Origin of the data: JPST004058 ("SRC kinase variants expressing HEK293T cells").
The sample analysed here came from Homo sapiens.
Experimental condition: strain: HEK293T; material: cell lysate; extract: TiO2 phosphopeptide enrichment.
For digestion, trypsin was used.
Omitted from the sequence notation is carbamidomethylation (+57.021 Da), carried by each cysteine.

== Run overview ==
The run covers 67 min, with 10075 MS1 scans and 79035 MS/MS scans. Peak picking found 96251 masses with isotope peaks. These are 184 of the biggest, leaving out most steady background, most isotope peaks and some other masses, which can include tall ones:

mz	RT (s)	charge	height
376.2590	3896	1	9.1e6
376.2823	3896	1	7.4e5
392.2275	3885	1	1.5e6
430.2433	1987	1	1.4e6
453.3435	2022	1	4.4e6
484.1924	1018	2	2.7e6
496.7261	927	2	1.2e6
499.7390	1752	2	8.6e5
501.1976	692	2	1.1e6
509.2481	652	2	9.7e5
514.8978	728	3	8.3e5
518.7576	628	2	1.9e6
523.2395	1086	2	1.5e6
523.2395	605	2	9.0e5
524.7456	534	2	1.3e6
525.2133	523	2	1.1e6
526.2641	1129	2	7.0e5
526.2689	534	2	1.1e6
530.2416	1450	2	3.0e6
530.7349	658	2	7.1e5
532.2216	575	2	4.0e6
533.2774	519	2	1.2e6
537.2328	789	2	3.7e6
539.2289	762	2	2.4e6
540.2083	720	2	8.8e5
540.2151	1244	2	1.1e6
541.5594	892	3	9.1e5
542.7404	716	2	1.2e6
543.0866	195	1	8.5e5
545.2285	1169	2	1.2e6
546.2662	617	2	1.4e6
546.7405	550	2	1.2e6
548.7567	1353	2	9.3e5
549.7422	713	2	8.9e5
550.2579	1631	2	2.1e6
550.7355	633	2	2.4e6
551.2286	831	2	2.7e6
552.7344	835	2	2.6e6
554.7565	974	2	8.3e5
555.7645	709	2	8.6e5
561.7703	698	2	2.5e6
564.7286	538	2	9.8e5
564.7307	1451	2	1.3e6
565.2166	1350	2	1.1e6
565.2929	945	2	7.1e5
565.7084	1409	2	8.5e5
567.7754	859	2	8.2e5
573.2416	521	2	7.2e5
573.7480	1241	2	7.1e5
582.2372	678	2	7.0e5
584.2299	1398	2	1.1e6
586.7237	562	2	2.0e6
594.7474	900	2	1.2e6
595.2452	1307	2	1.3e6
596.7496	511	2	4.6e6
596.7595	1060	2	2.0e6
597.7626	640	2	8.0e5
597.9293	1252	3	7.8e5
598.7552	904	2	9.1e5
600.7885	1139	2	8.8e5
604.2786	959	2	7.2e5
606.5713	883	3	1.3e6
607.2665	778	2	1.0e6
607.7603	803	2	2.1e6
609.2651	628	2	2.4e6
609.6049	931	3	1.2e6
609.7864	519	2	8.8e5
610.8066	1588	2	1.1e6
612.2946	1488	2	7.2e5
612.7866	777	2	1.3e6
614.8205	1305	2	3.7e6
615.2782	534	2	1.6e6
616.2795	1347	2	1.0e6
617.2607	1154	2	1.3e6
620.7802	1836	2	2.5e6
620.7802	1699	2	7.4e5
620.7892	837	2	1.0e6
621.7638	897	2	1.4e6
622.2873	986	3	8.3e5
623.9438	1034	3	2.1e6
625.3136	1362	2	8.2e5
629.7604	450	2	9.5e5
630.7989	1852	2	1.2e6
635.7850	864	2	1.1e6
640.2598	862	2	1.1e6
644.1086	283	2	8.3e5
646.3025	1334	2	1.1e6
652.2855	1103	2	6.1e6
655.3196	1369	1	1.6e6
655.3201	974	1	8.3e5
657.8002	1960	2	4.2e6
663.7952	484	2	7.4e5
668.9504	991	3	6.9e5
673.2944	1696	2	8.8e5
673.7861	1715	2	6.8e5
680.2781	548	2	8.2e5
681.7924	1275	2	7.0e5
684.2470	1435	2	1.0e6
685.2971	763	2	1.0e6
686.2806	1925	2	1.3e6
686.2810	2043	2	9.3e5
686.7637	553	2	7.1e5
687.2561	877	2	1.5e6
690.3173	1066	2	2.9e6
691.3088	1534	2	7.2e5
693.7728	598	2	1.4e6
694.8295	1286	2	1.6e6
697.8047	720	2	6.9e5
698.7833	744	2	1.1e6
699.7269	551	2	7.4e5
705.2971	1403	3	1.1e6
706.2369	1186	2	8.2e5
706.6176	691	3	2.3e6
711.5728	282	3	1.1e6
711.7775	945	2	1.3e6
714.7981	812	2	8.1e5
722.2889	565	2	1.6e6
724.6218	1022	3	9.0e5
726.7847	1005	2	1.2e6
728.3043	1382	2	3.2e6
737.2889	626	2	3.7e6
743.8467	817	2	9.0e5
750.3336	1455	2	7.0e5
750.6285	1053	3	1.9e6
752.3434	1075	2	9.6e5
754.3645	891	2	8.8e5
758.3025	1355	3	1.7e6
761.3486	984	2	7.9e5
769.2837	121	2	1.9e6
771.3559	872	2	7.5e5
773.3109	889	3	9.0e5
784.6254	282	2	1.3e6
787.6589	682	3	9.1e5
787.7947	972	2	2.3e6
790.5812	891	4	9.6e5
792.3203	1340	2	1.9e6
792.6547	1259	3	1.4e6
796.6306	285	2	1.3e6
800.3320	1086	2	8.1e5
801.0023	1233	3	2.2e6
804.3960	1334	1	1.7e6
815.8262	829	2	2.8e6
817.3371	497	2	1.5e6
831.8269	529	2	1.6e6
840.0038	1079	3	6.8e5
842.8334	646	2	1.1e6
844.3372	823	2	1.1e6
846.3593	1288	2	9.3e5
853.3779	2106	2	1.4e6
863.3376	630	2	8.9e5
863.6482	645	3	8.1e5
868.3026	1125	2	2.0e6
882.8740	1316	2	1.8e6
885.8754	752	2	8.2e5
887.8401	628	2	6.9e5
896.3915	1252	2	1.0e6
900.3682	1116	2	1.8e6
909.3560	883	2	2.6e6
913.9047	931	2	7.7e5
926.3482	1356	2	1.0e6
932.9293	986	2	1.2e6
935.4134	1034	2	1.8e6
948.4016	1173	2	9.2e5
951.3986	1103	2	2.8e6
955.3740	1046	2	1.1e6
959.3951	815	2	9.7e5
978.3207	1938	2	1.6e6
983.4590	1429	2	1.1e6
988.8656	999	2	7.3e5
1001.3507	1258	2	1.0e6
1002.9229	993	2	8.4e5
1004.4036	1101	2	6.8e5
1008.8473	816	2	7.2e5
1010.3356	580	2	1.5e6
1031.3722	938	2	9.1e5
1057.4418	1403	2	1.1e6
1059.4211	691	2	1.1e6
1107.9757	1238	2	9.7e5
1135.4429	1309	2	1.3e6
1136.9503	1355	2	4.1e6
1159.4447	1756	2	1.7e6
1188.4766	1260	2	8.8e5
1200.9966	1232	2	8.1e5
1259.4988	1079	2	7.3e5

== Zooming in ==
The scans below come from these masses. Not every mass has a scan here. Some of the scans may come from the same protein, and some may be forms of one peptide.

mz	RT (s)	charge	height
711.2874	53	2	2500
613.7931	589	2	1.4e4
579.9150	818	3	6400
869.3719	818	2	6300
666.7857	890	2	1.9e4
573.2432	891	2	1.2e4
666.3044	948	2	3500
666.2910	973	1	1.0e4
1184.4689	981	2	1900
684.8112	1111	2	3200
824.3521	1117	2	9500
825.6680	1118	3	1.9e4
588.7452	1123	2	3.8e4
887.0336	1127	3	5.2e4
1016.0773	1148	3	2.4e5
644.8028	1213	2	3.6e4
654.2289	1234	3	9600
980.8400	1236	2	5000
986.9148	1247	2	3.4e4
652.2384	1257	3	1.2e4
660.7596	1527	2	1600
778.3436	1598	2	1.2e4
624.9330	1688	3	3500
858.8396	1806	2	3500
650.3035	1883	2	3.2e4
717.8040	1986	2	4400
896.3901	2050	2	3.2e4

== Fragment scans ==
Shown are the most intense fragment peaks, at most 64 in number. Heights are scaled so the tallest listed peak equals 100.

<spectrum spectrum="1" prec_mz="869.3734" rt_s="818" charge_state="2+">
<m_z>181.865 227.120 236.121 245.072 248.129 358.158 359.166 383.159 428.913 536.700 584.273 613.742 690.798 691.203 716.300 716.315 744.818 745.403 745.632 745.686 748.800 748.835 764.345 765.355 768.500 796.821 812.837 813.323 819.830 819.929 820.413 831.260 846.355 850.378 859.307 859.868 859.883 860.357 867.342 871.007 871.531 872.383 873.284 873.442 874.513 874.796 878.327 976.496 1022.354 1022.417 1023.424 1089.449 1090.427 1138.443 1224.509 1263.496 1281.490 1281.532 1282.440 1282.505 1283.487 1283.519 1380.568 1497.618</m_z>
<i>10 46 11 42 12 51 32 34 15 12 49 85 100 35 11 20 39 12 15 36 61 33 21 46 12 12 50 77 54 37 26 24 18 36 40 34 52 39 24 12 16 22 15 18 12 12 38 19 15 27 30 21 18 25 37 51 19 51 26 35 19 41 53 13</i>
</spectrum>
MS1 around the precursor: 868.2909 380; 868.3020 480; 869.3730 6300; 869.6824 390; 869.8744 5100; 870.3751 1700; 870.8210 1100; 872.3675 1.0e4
Candidate: IEDVGSDEEDDSGKDK
Confidence in the match: good
Source protein: Heat shock protein HSP 90-beta (HSP90AB1, P08238) (or a close relative)
Assigned peaks: 764.345 [y7] | 1022.417 [y9] | 1224.509 [y11] | 1281.490 [y12] | 1380.568 [y13] | 690.798 [y13²⁺] | 812.837 [y15²⁺] | 358.158 [b3] | 716.315 [b7] | 1263.496 [y12-H2O] | 860.357 [prec-H2O²⁺] | 1023.424 [y9 M+1]

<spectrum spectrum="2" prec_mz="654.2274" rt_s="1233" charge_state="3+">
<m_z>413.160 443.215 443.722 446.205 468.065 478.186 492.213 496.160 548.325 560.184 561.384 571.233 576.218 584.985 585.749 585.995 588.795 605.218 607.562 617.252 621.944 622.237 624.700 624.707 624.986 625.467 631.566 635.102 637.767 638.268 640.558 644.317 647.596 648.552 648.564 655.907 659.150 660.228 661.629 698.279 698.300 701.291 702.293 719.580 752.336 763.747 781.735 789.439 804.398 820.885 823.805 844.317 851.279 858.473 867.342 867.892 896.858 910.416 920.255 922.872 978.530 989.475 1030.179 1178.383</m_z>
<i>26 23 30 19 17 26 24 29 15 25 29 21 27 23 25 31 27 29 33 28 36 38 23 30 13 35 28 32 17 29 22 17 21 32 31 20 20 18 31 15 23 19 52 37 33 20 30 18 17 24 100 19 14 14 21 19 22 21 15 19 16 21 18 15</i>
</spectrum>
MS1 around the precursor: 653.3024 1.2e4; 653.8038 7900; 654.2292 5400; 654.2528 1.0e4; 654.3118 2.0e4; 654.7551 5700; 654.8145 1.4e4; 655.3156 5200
Candidate: AY[Phospho]Y[Phospho]EFREEAY[Phospho]HSR
Confidence in the match: good
Source protein: Heterogeneous nuclear ribonucleoprotein U-like protein 2 (HNRNPUL2, Q1KMD3)
Assigned peaks: 637.767 [y9²⁺] | 702.293 [y10²⁺] | 823.805 [y11²⁺] | 560.184 [b7²⁺] | 624.707 [b8²⁺] | 660.228 [b9²⁺] | 781.735 [b10²⁺] | 648.552 [prec-NH3³⁺]

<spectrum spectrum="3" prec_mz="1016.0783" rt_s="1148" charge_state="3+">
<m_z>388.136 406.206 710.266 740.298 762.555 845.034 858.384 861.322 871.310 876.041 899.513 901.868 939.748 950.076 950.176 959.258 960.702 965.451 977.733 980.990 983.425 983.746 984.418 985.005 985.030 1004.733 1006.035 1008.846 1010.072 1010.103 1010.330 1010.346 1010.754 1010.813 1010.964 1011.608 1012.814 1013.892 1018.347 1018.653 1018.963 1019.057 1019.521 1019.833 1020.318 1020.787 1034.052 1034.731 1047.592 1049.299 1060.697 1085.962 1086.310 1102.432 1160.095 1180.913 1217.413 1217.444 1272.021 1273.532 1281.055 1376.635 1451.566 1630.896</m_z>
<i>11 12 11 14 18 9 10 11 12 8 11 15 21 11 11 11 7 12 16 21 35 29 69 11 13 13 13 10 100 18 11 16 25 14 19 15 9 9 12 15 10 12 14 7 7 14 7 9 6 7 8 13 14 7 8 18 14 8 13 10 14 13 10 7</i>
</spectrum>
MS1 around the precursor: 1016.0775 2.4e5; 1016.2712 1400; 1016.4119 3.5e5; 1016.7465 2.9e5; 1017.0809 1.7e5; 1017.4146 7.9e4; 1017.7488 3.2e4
Candidate: EEEDKDDEEKPKIEDVGS[Phospho]DEEDDSGK
Confidence in the match: tentative
Close rivals: EEEDKDDEEKPKIEDVGSDEEDDS[Phospho]GK, speculative
Too few site-determining ions to place the modification firmly.
Source protein: Heat shock protein HSP 90-beta (HSP90AB1, P08238), if the peptide is right
Assigned peaks (first sequence): 1217.413 [y11] | 388.136 [b3] | 861.322 [b7] | 1281.055 [y23-H3PO4²⁺] | 1272.021 [b22-H3PO4²⁺] | 983.425 [prec-H3PO4³⁺] | 1010.072 [prec-H2O³⁺]

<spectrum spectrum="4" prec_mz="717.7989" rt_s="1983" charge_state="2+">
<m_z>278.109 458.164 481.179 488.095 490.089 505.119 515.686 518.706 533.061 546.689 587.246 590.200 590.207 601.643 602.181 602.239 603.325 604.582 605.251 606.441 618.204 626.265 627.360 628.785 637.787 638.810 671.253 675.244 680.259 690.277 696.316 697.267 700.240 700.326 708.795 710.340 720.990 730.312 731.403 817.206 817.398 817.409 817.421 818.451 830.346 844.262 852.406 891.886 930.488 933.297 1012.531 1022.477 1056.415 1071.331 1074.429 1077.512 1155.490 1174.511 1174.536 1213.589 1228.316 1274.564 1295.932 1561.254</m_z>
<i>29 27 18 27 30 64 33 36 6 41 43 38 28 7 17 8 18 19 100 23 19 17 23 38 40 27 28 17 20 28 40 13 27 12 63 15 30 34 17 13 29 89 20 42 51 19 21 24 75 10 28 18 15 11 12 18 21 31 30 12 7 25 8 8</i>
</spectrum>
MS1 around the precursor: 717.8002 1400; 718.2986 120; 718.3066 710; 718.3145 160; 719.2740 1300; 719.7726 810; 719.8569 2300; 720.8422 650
Candidate: CTY[Phospho]LVLDEADR
Confidence in the match: good
Source protein: Probable ATP-dependent RNA helicase DDX17 (DDX17, Q92841)
Assigned peaks: 605.251 [y5] | 817.409 [y7] | 930.488 [y8] | 1274.564 [y10] | 637.787 [y10²⁺] | 505.119 [b3] | 618.204 [b4] | 830.346 [b6] | 1074.429 [b8] | 587.246 [y5-H2O] | 700.326 [y6-H2O] | 1155.490 [y9-H2O] | 628.785 [y10-H2O²⁺] | 1056.415 [b8-H2O] | 590.207 [a4] | 708.795 [prec-H2O²⁺]

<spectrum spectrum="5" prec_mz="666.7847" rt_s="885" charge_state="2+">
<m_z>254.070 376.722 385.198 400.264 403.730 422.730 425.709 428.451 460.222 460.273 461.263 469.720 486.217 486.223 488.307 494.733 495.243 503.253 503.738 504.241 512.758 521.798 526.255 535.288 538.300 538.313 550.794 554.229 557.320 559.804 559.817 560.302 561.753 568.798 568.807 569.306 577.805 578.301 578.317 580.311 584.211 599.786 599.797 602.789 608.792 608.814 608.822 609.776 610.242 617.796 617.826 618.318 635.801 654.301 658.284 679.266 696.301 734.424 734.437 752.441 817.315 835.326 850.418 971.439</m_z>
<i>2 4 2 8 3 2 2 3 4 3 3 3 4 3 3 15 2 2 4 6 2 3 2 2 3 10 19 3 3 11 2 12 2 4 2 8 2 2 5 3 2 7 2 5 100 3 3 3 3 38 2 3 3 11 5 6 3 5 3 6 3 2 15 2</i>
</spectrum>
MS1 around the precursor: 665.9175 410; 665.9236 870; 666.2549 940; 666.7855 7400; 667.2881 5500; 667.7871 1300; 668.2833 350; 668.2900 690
Candidate: LDSS[Phospho]PVSS[Phospho]PRK
Confidence in the match: good
Close rivals: LDSS[Phospho]PVS[Phospho]SPRK, speculative
Too few site-determining ions to place the modification firmly.
Source protein: Zinc finger C3H1 domain-containing protein (ZFC3H1, O60293)
Assigned peaks (first sequence): 400.264 [y3] | 654.301 [y5] | 850.418 [y7] | 425.709 [y7²⁺] | 610.242 [y10²⁺] | 679.266 [b6] | 752.441 [y7-H3PO4] | 376.722 [y7-H3PO4²⁺] | 460.222 [y8-H3PO4²⁺] | 503.738 [y9-H3PO4²⁺] | 835.326 [b8-H3PO4] | 617.796 [prec-H3PO4²⁺]

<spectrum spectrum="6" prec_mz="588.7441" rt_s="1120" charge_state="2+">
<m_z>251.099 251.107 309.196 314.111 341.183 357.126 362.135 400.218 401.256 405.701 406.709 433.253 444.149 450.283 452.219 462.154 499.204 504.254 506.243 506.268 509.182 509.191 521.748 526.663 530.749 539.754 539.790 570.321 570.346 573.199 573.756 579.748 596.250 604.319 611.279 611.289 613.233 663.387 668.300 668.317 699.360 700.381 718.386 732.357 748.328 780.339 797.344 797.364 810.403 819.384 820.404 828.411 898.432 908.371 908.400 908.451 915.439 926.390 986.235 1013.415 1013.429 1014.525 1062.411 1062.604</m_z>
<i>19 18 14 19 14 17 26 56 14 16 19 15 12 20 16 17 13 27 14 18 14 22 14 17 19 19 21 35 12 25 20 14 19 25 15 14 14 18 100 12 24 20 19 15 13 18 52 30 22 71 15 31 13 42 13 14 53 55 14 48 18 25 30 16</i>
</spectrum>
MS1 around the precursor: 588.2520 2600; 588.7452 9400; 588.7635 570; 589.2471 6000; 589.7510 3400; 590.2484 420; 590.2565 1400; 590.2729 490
Candidate: YSEEGLS[Phospho]PSK
Confidence in the match: tentative
Close rivals: YSEEGLSPS[Phospho]K, tentative
Too few site-determining ions to place the modification firmly.
Source protein: Bromodomain adjacent to zinc finger domain protein 2A (BAZ2A, Q9UIF9)
Assigned peaks (first sequence): 611.279 [y5] | 668.300 [y6] | 797.344 [y7] | 926.390 [y8] | 1013.415 [y9] | 251.099 [b2] | 509.191 [b4] | 400.218 [y4-H3PO4] | 570.321 [y6-H3PO4] | 699.360 [y7-H3PO4] | 828.411 [y8-H3PO4] | 908.371 [y8-H2O] | 915.439 [y9-H3PO4] | 362.135 [b3-H2O] | 539.754 [prec-H3PO4²⁺]

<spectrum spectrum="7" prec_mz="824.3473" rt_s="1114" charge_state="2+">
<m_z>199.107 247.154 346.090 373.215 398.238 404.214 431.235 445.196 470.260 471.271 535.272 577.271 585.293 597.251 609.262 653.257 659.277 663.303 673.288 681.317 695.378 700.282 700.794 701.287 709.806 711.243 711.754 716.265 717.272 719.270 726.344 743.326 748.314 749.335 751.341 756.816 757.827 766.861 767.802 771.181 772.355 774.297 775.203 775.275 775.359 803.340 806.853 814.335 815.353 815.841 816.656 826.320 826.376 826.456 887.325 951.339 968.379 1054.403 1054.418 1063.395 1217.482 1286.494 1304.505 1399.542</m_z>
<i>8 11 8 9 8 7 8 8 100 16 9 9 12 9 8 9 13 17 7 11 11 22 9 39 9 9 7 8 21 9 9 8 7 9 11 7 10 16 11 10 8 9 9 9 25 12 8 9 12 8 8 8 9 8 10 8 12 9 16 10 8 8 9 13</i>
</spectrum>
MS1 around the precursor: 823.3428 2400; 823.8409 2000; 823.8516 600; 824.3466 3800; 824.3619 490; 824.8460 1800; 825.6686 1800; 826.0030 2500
Candidate: LTESY[Phospho]SSSQDPPEK
Confidence in the match: speculative
Close rivals: LTESYS[Phospho]SSQDPPEK, speculative; LTESYSSS[Phospho]QDPPEK, speculative; LTESYSS[Phospho]SQDPPEK, speculative
Too few site-determining ions to place the modification firmly.
Source protein: Ubiquitin-like modifier-activating enzyme 1 (UBA1, P22314)
Assigned peaks (first sequence): 373.215 [y3] | 470.260 [y4] | 585.293 [y5] | 1217.482 [y10] | 1304.505 [y11] | 717.272 [y12²⁺] | 767.802 [y13²⁺] | 1063.395 [b9] | 1286.494 [y11-H2O] | 775.359 [prec-H3PO4²⁺] | 815.353 [prec-H2O²⁺] | 815.841 [prec-NH3²⁺]

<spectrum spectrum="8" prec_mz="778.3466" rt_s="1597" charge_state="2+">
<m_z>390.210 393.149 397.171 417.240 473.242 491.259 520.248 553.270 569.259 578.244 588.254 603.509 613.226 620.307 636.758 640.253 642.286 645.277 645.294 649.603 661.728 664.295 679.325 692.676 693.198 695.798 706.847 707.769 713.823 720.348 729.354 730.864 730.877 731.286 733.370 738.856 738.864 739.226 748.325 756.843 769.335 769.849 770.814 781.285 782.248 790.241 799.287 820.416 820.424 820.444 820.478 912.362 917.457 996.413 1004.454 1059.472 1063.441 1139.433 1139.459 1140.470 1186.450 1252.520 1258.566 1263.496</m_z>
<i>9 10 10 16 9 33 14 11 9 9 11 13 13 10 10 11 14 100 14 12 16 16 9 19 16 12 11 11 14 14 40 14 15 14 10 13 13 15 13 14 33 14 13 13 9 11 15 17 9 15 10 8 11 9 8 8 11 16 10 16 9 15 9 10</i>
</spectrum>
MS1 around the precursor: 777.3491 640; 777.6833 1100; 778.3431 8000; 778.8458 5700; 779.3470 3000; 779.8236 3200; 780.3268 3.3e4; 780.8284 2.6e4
Candidate: [Gln->pyro-Glu]-QTPSREY[Phospho]VDLER
Confidence in the match: good
Source protein: Isoform 2 of Core-binding factor subunit beta (CBFB, Q13951-2) (or a close relative)
Assigned peaks: 417.240 [y3] | 397.171 [b4] | 553.270 [b5] | 1139.433 [b9] | 1252.520 [b10] | 713.823 [y11-H2O²⁺] | 664.295 [b6-H2O] | 729.354 [prec-H3PO4²⁺] | 769.335 [prec-H2O²⁺]

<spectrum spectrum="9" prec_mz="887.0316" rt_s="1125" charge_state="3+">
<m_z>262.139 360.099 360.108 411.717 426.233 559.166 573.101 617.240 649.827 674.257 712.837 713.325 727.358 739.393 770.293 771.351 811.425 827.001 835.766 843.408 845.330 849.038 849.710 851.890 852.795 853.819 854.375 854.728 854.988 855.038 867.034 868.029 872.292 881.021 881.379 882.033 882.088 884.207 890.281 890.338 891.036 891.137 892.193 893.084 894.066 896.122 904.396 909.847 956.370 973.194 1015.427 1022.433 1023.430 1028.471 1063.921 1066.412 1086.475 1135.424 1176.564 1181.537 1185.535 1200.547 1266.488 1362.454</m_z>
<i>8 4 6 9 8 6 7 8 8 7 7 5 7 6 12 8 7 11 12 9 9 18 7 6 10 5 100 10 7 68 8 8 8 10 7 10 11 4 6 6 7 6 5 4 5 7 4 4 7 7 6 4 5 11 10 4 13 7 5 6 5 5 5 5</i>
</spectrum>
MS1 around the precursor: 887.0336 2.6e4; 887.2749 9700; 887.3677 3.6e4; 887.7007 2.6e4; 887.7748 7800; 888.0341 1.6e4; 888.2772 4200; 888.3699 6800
Candidate: DDEEKPKIEDVGS[Phospho]DEEDDSGKDK
Confidence in the match: fair
Close rivals: DDEEKPKIEDVGSDEEDDS[Phospho]GKDK, speculative
Too few site-determining ions to place the modification firmly.
Source protein: Heat shock protein HSP 90-beta (HSP90AB1, P08238) (or a close relative)
Assigned peaks (first sequence): 262.139 [y2] | 1022.433 [y9] | 852.795 [y15²⁺] | 360.108 [b3] | 617.240 [b5] | 1135.424 [b20²⁺] | 1181.537 [b10-H2O] | 712.837 [b13-H3PO4²⁺] | 854.375 [prec-H3PO4³⁺] | 881.021 [prec-H2O³⁺] | 1023.430 [y9 M+1]

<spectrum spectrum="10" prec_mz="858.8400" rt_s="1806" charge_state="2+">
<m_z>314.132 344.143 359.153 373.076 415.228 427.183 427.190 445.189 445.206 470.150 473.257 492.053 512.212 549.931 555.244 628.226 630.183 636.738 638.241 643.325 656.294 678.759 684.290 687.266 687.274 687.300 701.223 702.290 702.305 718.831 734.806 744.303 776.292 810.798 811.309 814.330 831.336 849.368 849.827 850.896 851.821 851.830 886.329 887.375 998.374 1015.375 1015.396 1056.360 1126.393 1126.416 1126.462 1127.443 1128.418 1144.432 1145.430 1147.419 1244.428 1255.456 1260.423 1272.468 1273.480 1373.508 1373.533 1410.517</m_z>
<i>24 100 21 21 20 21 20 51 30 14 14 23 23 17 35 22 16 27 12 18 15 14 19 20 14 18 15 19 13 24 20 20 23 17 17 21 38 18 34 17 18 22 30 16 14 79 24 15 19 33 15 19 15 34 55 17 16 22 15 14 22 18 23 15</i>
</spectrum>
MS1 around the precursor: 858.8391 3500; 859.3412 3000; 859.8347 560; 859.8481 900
Candidate: DDITQEEY[Phospho]GEFYK
Confidence in the match: good
Source protein: Heat shock protein HSP 90-beta (HSP90AB1, P08238)
Assigned peaks: 886.329 [y6] | 1015.375 [y7] | 1144.432 [y8] | 1272.468 [y9] | 636.738 [y9²⁺] | 1373.533 [y10] | 687.266 [y10²⁺] | 344.143 [b3] | 445.189 [b4] | 702.290 [b6] | 831.336 [b7] | 1260.423 [b10] | 1126.416 [y8-H2O] | 1255.456 [y9-NH3] | 628.226 [y9-NH3²⁺] | 678.759 [y10-NH3²⁺] | 734.806 [y11-H2O²⁺] | 427.183 [b4-H2O] | 555.244 [b5-H2O] | 684.290 [b6-H2O] | 1056.360 [b8-H2O] | 849.827 [prec-H2O²⁺] | 359.153 [internal-TQE] | 373.076 [internal-EY[Phospho]] | 1273.480 [y9 M+1]

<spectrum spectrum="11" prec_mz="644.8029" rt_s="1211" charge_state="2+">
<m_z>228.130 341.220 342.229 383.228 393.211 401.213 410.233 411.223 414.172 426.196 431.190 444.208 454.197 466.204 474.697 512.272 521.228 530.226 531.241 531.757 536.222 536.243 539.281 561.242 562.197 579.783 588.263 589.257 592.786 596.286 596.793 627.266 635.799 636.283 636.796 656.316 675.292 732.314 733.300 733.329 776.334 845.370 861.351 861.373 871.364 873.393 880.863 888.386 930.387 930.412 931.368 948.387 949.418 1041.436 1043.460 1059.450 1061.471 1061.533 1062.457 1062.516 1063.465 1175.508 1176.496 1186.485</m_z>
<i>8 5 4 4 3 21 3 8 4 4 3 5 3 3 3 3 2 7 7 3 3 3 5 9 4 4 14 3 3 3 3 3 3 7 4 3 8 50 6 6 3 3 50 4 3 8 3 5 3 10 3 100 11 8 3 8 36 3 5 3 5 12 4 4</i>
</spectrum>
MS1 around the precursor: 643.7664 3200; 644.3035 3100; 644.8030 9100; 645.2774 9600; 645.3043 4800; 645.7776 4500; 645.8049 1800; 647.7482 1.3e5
Candidate: INISEGNCPER
Confidence in the match: firm
Source protein: Poly(rC)-binding protein 1 (PCBP1, Q15365) (or a close relative)
Assigned peaks: 401.213 [y3] | 561.242 [y4] | 675.292 [y5] | 732.314 [y6] | 861.351 [y7] | 948.387 [y8] | 474.697 [y8²⁺] | 1061.471 [y9] | 531.241 [y9²⁺] | 1175.508 [y10] | 588.263 [y10²⁺] | 341.220 [b3] | 888.386 [b8] | 930.387 [y8-H2O] | 931.368 [y8-NH3] | 1043.460 [y9-H2O] | 410.233 [b4-H2O] | 411.223 [b4-NH3] | 539.281 [b5-H2O] | 871.364 [b8-NH3] | 635.799 [prec-H2O²⁺] | 636.283 [prec-NH3²⁺] | 444.208 [internal-NISE]

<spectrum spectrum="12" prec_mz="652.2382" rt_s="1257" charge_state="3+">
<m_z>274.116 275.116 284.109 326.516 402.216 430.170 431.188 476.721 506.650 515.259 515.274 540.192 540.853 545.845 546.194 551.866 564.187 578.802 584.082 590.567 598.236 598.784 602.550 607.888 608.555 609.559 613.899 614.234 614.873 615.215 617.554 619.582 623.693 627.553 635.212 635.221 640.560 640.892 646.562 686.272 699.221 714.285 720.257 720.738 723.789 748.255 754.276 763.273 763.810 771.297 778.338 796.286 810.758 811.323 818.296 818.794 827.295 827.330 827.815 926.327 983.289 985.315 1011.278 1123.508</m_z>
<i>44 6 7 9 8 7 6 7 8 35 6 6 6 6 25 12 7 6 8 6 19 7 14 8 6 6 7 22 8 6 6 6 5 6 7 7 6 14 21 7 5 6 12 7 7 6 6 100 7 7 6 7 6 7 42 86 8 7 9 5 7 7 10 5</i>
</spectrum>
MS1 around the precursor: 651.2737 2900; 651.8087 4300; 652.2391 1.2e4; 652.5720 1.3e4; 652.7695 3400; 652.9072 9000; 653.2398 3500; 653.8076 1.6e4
Candidate: DWQSY[Phospho]Y[Phospho]YHHPQDR
Confidence in the match: tentative
Close rivals: DWQSY[Phospho]YY[Phospho]HHPQDR, speculative; DWQS[Phospho]YY[Phospho]YHHPQDR, speculative
Too few site-determining ions to place the modification firmly.
Source protein: Heterogeneous nuclear ribonucleoprotein U-like protein 2 (HNRNPUL2, Q1KMD3)
Assigned peaks (first sequence): 515.259 [y4] | 476.721 [y7²⁺] | 598.236 [y8²⁺] | 763.273 [y10²⁺] | 827.295 [y11²⁺] | 551.866 [y11³⁺] | 430.170 [b3] | 720.738 [b9²⁺] | 754.276 [y10-H2O²⁺] | 818.296 [y11-H2O²⁺] | 818.794 [y11-NH3²⁺] | 284.109 [b2-H2O] | 274.116 [a2] | 619.582 [prec-H3PO4³⁺] | 646.562 [prec-NH3³⁺]

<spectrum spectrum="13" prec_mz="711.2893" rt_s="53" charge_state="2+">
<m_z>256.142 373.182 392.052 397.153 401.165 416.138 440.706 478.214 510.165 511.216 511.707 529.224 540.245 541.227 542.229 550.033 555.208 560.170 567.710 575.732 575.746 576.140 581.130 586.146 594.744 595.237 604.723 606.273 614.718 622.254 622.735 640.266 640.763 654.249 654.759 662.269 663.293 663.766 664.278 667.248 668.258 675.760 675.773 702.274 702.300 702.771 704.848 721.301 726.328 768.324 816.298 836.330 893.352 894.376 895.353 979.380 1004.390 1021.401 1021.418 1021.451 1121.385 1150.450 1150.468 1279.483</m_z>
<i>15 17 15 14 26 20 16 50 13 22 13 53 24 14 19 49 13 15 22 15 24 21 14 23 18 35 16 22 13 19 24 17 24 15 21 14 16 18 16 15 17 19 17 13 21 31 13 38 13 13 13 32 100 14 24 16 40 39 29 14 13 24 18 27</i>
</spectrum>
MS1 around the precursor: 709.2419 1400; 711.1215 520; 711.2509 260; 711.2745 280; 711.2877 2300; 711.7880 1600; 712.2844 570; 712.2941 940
Candidate: AAEEQGDDQDSEK
Confidence in the match: firm
Source protein: Heterogeneous nuclear ribonucleoprotein U-like protein 2 (HNRNPUL2, Q1KMD3)
Assigned peaks: 478.214 [y4] | 606.273 [y5] | 721.301 [y6] | 836.330 [y7] | 893.352 [y8] | 1021.401 [y9] | 511.216 [y9²⁺] | 1150.450 [y10] | 575.732 [y10²⁺] | 1279.483 [y11] | 675.773 [y12²⁺] | 401.165 [b4] | 529.224 [b5] | 816.298 [b8] | 1004.390 [y9-NH3] | 667.248 [y12-NH3²⁺] | 702.274 [prec-H2O²⁺] | 702.771 [prec-NH3²⁺]

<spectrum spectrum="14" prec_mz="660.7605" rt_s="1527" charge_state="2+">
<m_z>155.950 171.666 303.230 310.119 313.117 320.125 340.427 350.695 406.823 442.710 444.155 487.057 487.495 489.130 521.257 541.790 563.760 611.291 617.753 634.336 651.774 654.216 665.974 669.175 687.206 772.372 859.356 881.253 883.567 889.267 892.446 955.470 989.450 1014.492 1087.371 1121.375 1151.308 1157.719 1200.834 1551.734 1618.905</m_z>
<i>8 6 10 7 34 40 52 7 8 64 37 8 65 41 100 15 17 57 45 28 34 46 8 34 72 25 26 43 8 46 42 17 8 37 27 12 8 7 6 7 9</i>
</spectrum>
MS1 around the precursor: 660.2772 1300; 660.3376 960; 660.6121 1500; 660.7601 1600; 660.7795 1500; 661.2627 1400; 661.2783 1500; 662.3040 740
Candidate: SIY[Phospho]Y[Phospho]ITGESK
Confidence in the match: fair
Close rivals: S[Phospho]IYY[Phospho]ITGESK, speculative
Too few site-determining ions to place the modification firmly.
Source protein: Heat shock protein HSP 90-beta (HSP90AB1, P08238) (or a close relative)
Assigned peaks (first sequence): 521.257 [y5] | 634.336 [y6] | 444.155 [b3] | 1087.371 [b8] | 859.356 [y7-H2O] | 669.175 [b4-H2O]

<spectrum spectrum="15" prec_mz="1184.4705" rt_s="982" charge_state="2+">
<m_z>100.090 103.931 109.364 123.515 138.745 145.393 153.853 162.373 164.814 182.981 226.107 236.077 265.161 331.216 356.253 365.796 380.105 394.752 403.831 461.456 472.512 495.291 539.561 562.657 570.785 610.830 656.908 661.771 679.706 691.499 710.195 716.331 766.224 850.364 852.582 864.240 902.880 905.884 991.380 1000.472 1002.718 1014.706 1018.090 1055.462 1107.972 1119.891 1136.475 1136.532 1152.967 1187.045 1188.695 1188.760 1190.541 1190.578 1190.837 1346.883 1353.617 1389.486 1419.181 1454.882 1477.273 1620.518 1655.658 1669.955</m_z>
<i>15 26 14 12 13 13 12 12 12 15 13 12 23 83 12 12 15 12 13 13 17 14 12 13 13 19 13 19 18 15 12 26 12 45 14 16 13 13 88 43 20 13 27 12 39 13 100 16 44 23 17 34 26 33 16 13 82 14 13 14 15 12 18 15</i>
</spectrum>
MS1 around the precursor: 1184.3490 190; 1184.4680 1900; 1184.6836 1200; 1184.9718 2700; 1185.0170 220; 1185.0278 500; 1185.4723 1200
Candidate: TTSSANNPNLM[Oxidation]Y[Phospho]QDECDRR
Confidence in the match: tentative
Close rivals: T[Phospho]TSSANNPNLM[Oxidation]YQDECDRR, speculative
Too few site-determining ions to place the modification firmly.
Source protein: Probable ATP-dependent RNA helicase DDX17 (DDX17, Q92841), if the peptide is right
Assigned peaks (first sequence): 331.216 [y2] | 850.364 [y6] | 1000.472 [b10]

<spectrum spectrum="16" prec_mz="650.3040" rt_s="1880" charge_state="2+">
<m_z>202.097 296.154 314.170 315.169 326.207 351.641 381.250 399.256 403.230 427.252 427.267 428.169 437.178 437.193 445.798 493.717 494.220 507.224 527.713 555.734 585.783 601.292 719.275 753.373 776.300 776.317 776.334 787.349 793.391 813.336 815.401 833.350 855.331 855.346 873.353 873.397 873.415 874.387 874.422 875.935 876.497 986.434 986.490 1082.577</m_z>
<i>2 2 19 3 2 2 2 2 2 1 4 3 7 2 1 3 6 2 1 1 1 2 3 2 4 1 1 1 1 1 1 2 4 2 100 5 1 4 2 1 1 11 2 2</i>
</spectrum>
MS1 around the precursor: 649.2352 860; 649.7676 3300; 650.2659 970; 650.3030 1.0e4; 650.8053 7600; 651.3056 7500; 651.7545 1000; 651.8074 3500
Candidate: EAIIPGSVY[Phospho]DR
Confidence in the match: firm
Source protein: Regulator of nonsense transcripts 1 (UPF1, Q92900)
Assigned peaks: 719.275 [y5] | 776.300 [y6] | 873.353 [y7] | 437.178 [y7²⁺] | 986.434 [y8] | 493.717 [y8²⁺] | 585.783 [y10²⁺] | 314.170 [b3] | 427.252 [b4] | 855.346 [y7-H2O] | 428.169 [y7-H2O²⁺] | 381.250 [internal-IIPG]

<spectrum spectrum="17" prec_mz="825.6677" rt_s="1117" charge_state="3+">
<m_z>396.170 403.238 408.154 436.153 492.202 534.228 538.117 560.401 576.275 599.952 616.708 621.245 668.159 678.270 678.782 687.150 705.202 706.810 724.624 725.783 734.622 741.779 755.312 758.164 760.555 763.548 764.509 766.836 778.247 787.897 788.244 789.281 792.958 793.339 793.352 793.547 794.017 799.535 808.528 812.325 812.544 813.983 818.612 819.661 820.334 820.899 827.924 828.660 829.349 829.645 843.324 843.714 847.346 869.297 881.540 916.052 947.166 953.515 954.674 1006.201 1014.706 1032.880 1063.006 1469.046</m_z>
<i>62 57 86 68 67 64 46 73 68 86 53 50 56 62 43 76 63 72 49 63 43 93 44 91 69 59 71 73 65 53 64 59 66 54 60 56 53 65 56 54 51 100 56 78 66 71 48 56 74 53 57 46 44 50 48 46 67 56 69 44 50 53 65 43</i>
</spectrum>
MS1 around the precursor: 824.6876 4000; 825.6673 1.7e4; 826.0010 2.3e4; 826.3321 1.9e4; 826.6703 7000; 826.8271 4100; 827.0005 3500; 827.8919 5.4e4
Candidate: RTEARSS[Phospho]DEENGPPSS[Phospho]PDLDR
Confidence in the match: speculative
Close rivals: RTEARS[Phospho]SDEENGPPSS[Phospho]PDLDR, speculative; RT[Phospho]EARSSDEENGPPSS[Phospho]PDLDR, speculative; RTEARSS[Phospho]DEENGPPS[Phospho]SPDLDR, speculative
Too few site-determining ions to place the modification firmly.
Source protein: Proline-rich AKT1 substrate 1 (AKT1S1, Q96B36), if the peptide is right
Assigned peaks (first sequence): 492.202 [b8²⁺] | 621.245 [b10²⁺] | 678.270 [b11²⁺] | 755.312 [b13²⁺] | 847.346 [b15²⁺] | 819.661 [prec-H2O³⁺]

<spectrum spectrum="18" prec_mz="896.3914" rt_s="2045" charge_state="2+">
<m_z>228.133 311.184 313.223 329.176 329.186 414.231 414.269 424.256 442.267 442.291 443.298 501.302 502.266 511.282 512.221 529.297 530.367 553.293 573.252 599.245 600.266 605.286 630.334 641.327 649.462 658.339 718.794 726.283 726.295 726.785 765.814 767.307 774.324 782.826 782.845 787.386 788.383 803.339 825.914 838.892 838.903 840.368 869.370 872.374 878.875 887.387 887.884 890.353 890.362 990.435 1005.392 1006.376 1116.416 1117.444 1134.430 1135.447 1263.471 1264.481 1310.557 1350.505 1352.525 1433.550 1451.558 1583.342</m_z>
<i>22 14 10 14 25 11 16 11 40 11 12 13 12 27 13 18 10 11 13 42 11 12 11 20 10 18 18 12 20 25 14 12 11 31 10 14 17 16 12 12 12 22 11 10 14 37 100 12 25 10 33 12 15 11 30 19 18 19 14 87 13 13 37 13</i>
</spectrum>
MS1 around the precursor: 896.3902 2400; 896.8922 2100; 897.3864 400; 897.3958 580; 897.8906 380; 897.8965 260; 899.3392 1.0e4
Candidate: GGLLTSEEDSGFSTS[Phospho]PK
Confidence in the match: good
Close rivals: GGLLTSEEDSGFST[Phospho]SPK, speculative
Too few site-determining ions to place the modification firmly.
Source protein: Zinc finger protein 148 (ZNF148, Q9UQR1)
Assigned peaks (first sequence): 512.221 [y4] | 599.245 [y5] | 803.339 [y7] | 890.362 [y8] | 1005.392 [y9] | 1134.430 [y10] | 1263.471 [y11] | 1350.505 [y12] | 1451.558 [y13] | 726.283 [y13²⁺] | 782.826 [y14²⁺] | 228.133 [b3] | 442.267 [b5] | 529.297 [b6] | 658.339 [b7] | 787.386 [b8] | 414.231 [y4-H3PO4] | 1116.416 [y10-H2O] | 1433.550 [y13-H2O] | 774.324 [y14-NH3²⁺] | 424.256 [b5-H2O] | 511.282 [b6-H2O] | 414.269 [a5] | 501.302 [a6] | 887.387 [prec-H2O²⁺] | 887.884 [prec-NH3²⁺] | 1264.481 [y11 M+1]

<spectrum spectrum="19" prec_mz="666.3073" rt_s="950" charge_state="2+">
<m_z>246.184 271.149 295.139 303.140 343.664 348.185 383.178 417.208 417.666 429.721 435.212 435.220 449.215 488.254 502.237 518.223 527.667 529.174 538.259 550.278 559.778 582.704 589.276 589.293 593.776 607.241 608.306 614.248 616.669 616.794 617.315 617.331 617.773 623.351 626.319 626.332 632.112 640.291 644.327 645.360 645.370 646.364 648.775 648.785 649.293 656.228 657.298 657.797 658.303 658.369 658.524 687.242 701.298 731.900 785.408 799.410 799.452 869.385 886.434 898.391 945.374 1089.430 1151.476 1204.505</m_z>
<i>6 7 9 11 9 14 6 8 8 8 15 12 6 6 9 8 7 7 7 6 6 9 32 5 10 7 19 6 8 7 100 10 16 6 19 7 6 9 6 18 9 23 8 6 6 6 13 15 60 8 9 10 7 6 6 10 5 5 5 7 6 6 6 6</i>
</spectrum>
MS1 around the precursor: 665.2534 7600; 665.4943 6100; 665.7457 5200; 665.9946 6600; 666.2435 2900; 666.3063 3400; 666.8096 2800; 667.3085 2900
Candidate: YREAS[Phospho]PLSSNK
Confidence in the match: good
Source protein: Zinc finger protein 711 (ZNF711, Q9Y462)
Assigned peaks: 348.185 [y3] | 435.220 [y4] | 645.360 [y6] | 449.215 [b3] | 687.242 [b5] | 417.208 [y4-H2O] | 785.408 [y8-H3PO4] | 303.140 [b2-NH3] | 502.237 [b4-H2O] | 589.276 [b5-H3PO4] | 295.139 [b5-H3PO4²⁺] | 343.664 [b6-H3PO4²⁺] | 799.410 [b7-H3PO4] | 886.434 [b8-H3PO4] | 617.315 [prec-H3PO4²⁺] | 657.298 [prec-H2O²⁺] | 657.797 [prec-NH3²⁺]

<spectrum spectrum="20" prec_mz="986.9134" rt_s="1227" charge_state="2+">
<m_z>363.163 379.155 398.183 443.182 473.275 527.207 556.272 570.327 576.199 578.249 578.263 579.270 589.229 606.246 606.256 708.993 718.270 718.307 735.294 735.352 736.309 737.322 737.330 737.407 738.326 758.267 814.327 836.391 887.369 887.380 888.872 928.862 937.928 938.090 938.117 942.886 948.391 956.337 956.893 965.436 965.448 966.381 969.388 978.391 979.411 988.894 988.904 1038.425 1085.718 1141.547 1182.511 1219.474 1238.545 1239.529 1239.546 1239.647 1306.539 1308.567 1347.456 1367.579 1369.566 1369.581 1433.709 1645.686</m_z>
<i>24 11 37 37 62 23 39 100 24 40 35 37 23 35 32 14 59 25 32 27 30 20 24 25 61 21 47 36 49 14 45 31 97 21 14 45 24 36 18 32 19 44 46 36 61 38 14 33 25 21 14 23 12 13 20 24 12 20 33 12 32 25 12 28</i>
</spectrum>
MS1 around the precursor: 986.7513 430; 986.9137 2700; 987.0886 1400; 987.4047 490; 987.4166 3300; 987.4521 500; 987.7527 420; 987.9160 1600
Candidate: AQENYEGSEEVS[Phospho]PPQTK
Confidence in the match: firm
Source protein: Ubiquitin carboxyl-terminal hydrolase 9X (USP9X, Q93008)
Assigned peaks: 473.275 [y4] | 570.327 [y5] | 737.322 [y6] | 836.391 [y7] | 965.436 [y8] | 1238.545 [y11] | 1367.579 [y12] | 887.369 [y15²⁺] | 443.182 [b4] | 606.256 [b5] | 735.294 [b6] | 814.327 [y14-NH3²⁺] | 942.886 [y16-NH3²⁺] | 589.229 [b5-NH3] | 718.270 [b6-NH3] | 1219.474 [b11-NH3] | 578.263 [a5] | 937.928 [prec-H3PO4²⁺] | 978.391 [prec-NH3²⁺]

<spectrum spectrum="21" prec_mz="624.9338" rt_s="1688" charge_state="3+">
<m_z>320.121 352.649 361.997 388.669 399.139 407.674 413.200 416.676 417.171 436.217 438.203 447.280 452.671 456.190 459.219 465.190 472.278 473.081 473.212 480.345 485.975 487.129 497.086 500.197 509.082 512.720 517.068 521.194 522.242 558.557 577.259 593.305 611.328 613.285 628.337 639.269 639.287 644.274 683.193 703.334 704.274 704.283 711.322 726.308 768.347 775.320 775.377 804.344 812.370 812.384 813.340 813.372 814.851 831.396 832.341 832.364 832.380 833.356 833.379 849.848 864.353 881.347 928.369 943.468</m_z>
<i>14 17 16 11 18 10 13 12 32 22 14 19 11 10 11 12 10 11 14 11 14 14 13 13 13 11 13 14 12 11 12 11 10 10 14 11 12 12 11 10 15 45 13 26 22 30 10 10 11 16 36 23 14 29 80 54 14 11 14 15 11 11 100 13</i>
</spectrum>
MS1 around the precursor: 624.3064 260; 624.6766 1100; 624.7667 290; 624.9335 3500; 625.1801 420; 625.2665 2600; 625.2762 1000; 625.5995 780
Candidate: M[Oxidation]HGGTGFAGIDSSS[Phospho]PEVK
Confidence in the match: good
Close rivals: M[Oxidation]HGGTGFAGIDSS[Phospho]SPEVK, speculative
Too few site-determining ions to place the modification firmly.
Source protein: Poly(rC)-binding protein 1 (PCBP1, Q15365)
Assigned peaks (first sequence): 472.278 [y4] | 639.269 [y5] | 726.308 [y6] | 813.340 [y7] | 928.369 [y8] | 399.139 [b4] | 500.197 [b5] | 704.283 [b7] | 352.649 [b7²⁺] | 775.320 [b8] | 832.341 [b9] | 416.676 [b9²⁺] | 473.212 [b10²⁺] | 628.337 [y6-H3PO4] | 943.468 [y9-H3PO4] | 512.720 [y9-NH3²⁺] | 711.322 [b8-CH4SO] | 768.347 [b9-CH4SO] | 407.674 [b9-H2O²⁺] | 814.851 [b17-H3PO4²⁺] | 804.344 [a9]

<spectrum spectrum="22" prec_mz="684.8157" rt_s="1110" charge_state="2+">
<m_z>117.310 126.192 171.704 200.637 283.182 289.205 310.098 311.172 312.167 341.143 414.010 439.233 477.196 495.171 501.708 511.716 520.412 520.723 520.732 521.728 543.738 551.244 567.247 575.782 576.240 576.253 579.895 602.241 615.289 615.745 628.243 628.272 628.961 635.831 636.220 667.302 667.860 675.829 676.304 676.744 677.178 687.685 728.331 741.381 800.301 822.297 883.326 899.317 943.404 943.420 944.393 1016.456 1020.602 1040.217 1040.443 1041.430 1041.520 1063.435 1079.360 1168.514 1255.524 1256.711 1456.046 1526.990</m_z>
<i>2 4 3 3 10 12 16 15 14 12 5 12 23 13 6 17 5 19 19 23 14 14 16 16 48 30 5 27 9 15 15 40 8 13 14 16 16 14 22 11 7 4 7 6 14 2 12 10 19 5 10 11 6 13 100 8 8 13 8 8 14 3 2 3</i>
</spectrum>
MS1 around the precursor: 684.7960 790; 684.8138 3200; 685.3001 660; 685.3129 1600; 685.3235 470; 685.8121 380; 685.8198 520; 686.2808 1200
Candidate: LSQPSEVTHY[Phospho]K
Confidence in the match: firm
Source protein: Zinc finger and BTB domain-containing protein 8A (ZBTB8A, Q96BR9)
Assigned peaks: 628.243 [y4] | 943.404 [y7] | 1040.443 [y8] | 520.723 [y8²⁺] | 1168.514 [y9] | 1255.524 [y10] | 628.272 [y10²⁺] | 741.381 [b7] | 511.716 [y8-H2O²⁺] | 576.240 [y9-NH3²⁺] | 311.172 [b3-H2O] | 635.831 [prec-H3PO4²⁺] | 676.304 [prec-NH3²⁺]

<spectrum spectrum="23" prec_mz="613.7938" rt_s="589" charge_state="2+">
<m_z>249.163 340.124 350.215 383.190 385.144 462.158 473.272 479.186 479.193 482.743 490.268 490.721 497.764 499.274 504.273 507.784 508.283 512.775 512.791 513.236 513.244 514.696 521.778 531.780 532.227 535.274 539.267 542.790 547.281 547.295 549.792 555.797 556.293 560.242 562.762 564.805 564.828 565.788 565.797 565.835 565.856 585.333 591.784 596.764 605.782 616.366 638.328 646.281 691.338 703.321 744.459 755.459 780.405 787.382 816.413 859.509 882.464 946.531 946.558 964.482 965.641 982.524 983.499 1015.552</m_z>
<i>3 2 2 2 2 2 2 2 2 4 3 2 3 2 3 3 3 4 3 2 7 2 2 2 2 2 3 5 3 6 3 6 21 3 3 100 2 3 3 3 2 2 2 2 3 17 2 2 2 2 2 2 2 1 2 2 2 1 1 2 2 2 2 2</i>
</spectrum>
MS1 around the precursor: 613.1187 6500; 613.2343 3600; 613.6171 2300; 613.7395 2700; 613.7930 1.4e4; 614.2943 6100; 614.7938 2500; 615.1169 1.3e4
Candidate: NS[Phospho]SNKPAVTTK
Confidence in the match: good
Close rivals: NSS[Phospho]NKPAVTTK, speculative
Too few site-determining ions to place the modification firmly.
Source protein: Nucleolar and coiled-body phosphoprotein 1 (NOLC1, Q14978)
Assigned peaks (first sequence): 616.366 [y6] | 744.459 [y7] | 473.272 [y9²⁺] | 507.784 [y10-H3PO4²⁺] | 385.144 [b4-H3PO4] | 513.244 [b5-H3PO4] | 780.405 [b8-H3PO4] | 532.227 [b10-NH3²⁺] | 564.805 [prec-H3PO4²⁺] | 508.283 [y10-H3PO4²⁺ M+1]

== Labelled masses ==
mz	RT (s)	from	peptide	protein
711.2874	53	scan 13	AAEEQGDDQDSEK	HNRNPUL2
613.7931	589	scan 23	NS[Phospho]SNKPAVTTK (site uncertain)	NOLC1
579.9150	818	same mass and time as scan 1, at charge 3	IEDVGSDEEDDSGKDK	HSP90AB1 (or a close relative)
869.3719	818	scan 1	IEDVGSDEEDDSGKDK	HSP90AB1 (or a close relative)
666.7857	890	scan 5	LDSS[Phospho]PVSS[Phospho]PRK (site uncertain)	ZFC3H1
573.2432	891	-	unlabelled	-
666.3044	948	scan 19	YREAS[Phospho]PLSSNK	ZNF711
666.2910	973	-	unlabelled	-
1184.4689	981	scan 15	TTSSANNPNLM[Oxidation]Y[Phospho]QDECDRR (only a guess)	DDX17, if the peptide is right
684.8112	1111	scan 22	LSQPSEVTHY[Phospho]K	ZBTB8A
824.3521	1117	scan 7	LTESY[Phospho]SSSQDPPEK (site uncertain)	UBA1
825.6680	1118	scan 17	RTEARSS[Phospho]DEENGPPSS[Phospho]PDLDR (only a guess)	AKT1S1, if the peptide is right
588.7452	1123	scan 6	YSEEGLS[Phospho]PSK (site uncertain)	BAZ2A
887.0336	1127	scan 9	DDEEKPKIEDVGS[Phospho]DEEDDSGKDK (site uncertain)	HSP90AB1 (or a close relative)
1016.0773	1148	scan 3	EEEDKDDEEKPKIEDVGS[Phospho]DEEDDSGK (only a guess)	HSP90AB1, if the peptide is right
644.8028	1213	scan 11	INISEGNCPER	PCBP1 (or a close relative)
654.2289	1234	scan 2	AY[Phospho]Y[Phospho]EFREEAY[Phospho]HSR	HNRNPUL2
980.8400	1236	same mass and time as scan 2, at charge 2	AY[Phospho]Y[Phospho]EFREEAY[Phospho]HSR	HNRNPUL2
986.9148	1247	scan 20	AQENYEGSEEVS[Phospho]PPQTK	USP9X
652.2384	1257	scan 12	DWQSY[Phospho]Y[Phospho]YHHPQDR (site uncertain)	HNRNPUL2
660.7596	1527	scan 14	SIY[Phospho]Y[Phospho]ITGESK (site uncertain)	HSP90AB1 (or a close relative)
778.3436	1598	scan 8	[Gln->pyro-Glu]-QTPSREY[Phospho]VDLER	CBFB (or a close relative)
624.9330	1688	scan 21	M[Oxidation]HGGTGFAGIDSSS[Phospho]PEVK (site uncertain)	PCBP1
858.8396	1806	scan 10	DDITQEEY[Phospho]GEFYK	HSP90AB1
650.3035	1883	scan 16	EAIIPGSVY[Phospho]DR	UPF1
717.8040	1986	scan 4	CTY[Phospho]LVLDEADR	DDX17
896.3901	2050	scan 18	GGLLTSEEDSGFSTS[Phospho]PK (site uncertain)	ZNF148

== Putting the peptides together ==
- Scans 1, 9, 10 and 14: 4 peptides of Heat shock protein HSP 90-beta (HSP90AB1, P08238). These scans cover residues 243-265, 294-306 and 482-491 of its 724 residues. 3 of the peptides could also come from a close relative. Scan 3 may belong here too.
- Scans 2, 12 and 13: 3 peptides of Heterogeneous nuclear ribonucleoprotein U-like protein 2 (HNRNPUL2, Q1KMD3). These scans cover residues 175-187, 213-225 and 721-733 of its 747 residues.
- Scans 11 and 21: 2 peptides of Poly(rC)-binding protein 1 (PCBP1, Q15365). These scans cover residues 47-57 and 251-268 of its 356 residues. 1 of the peptides could also come from a close relative.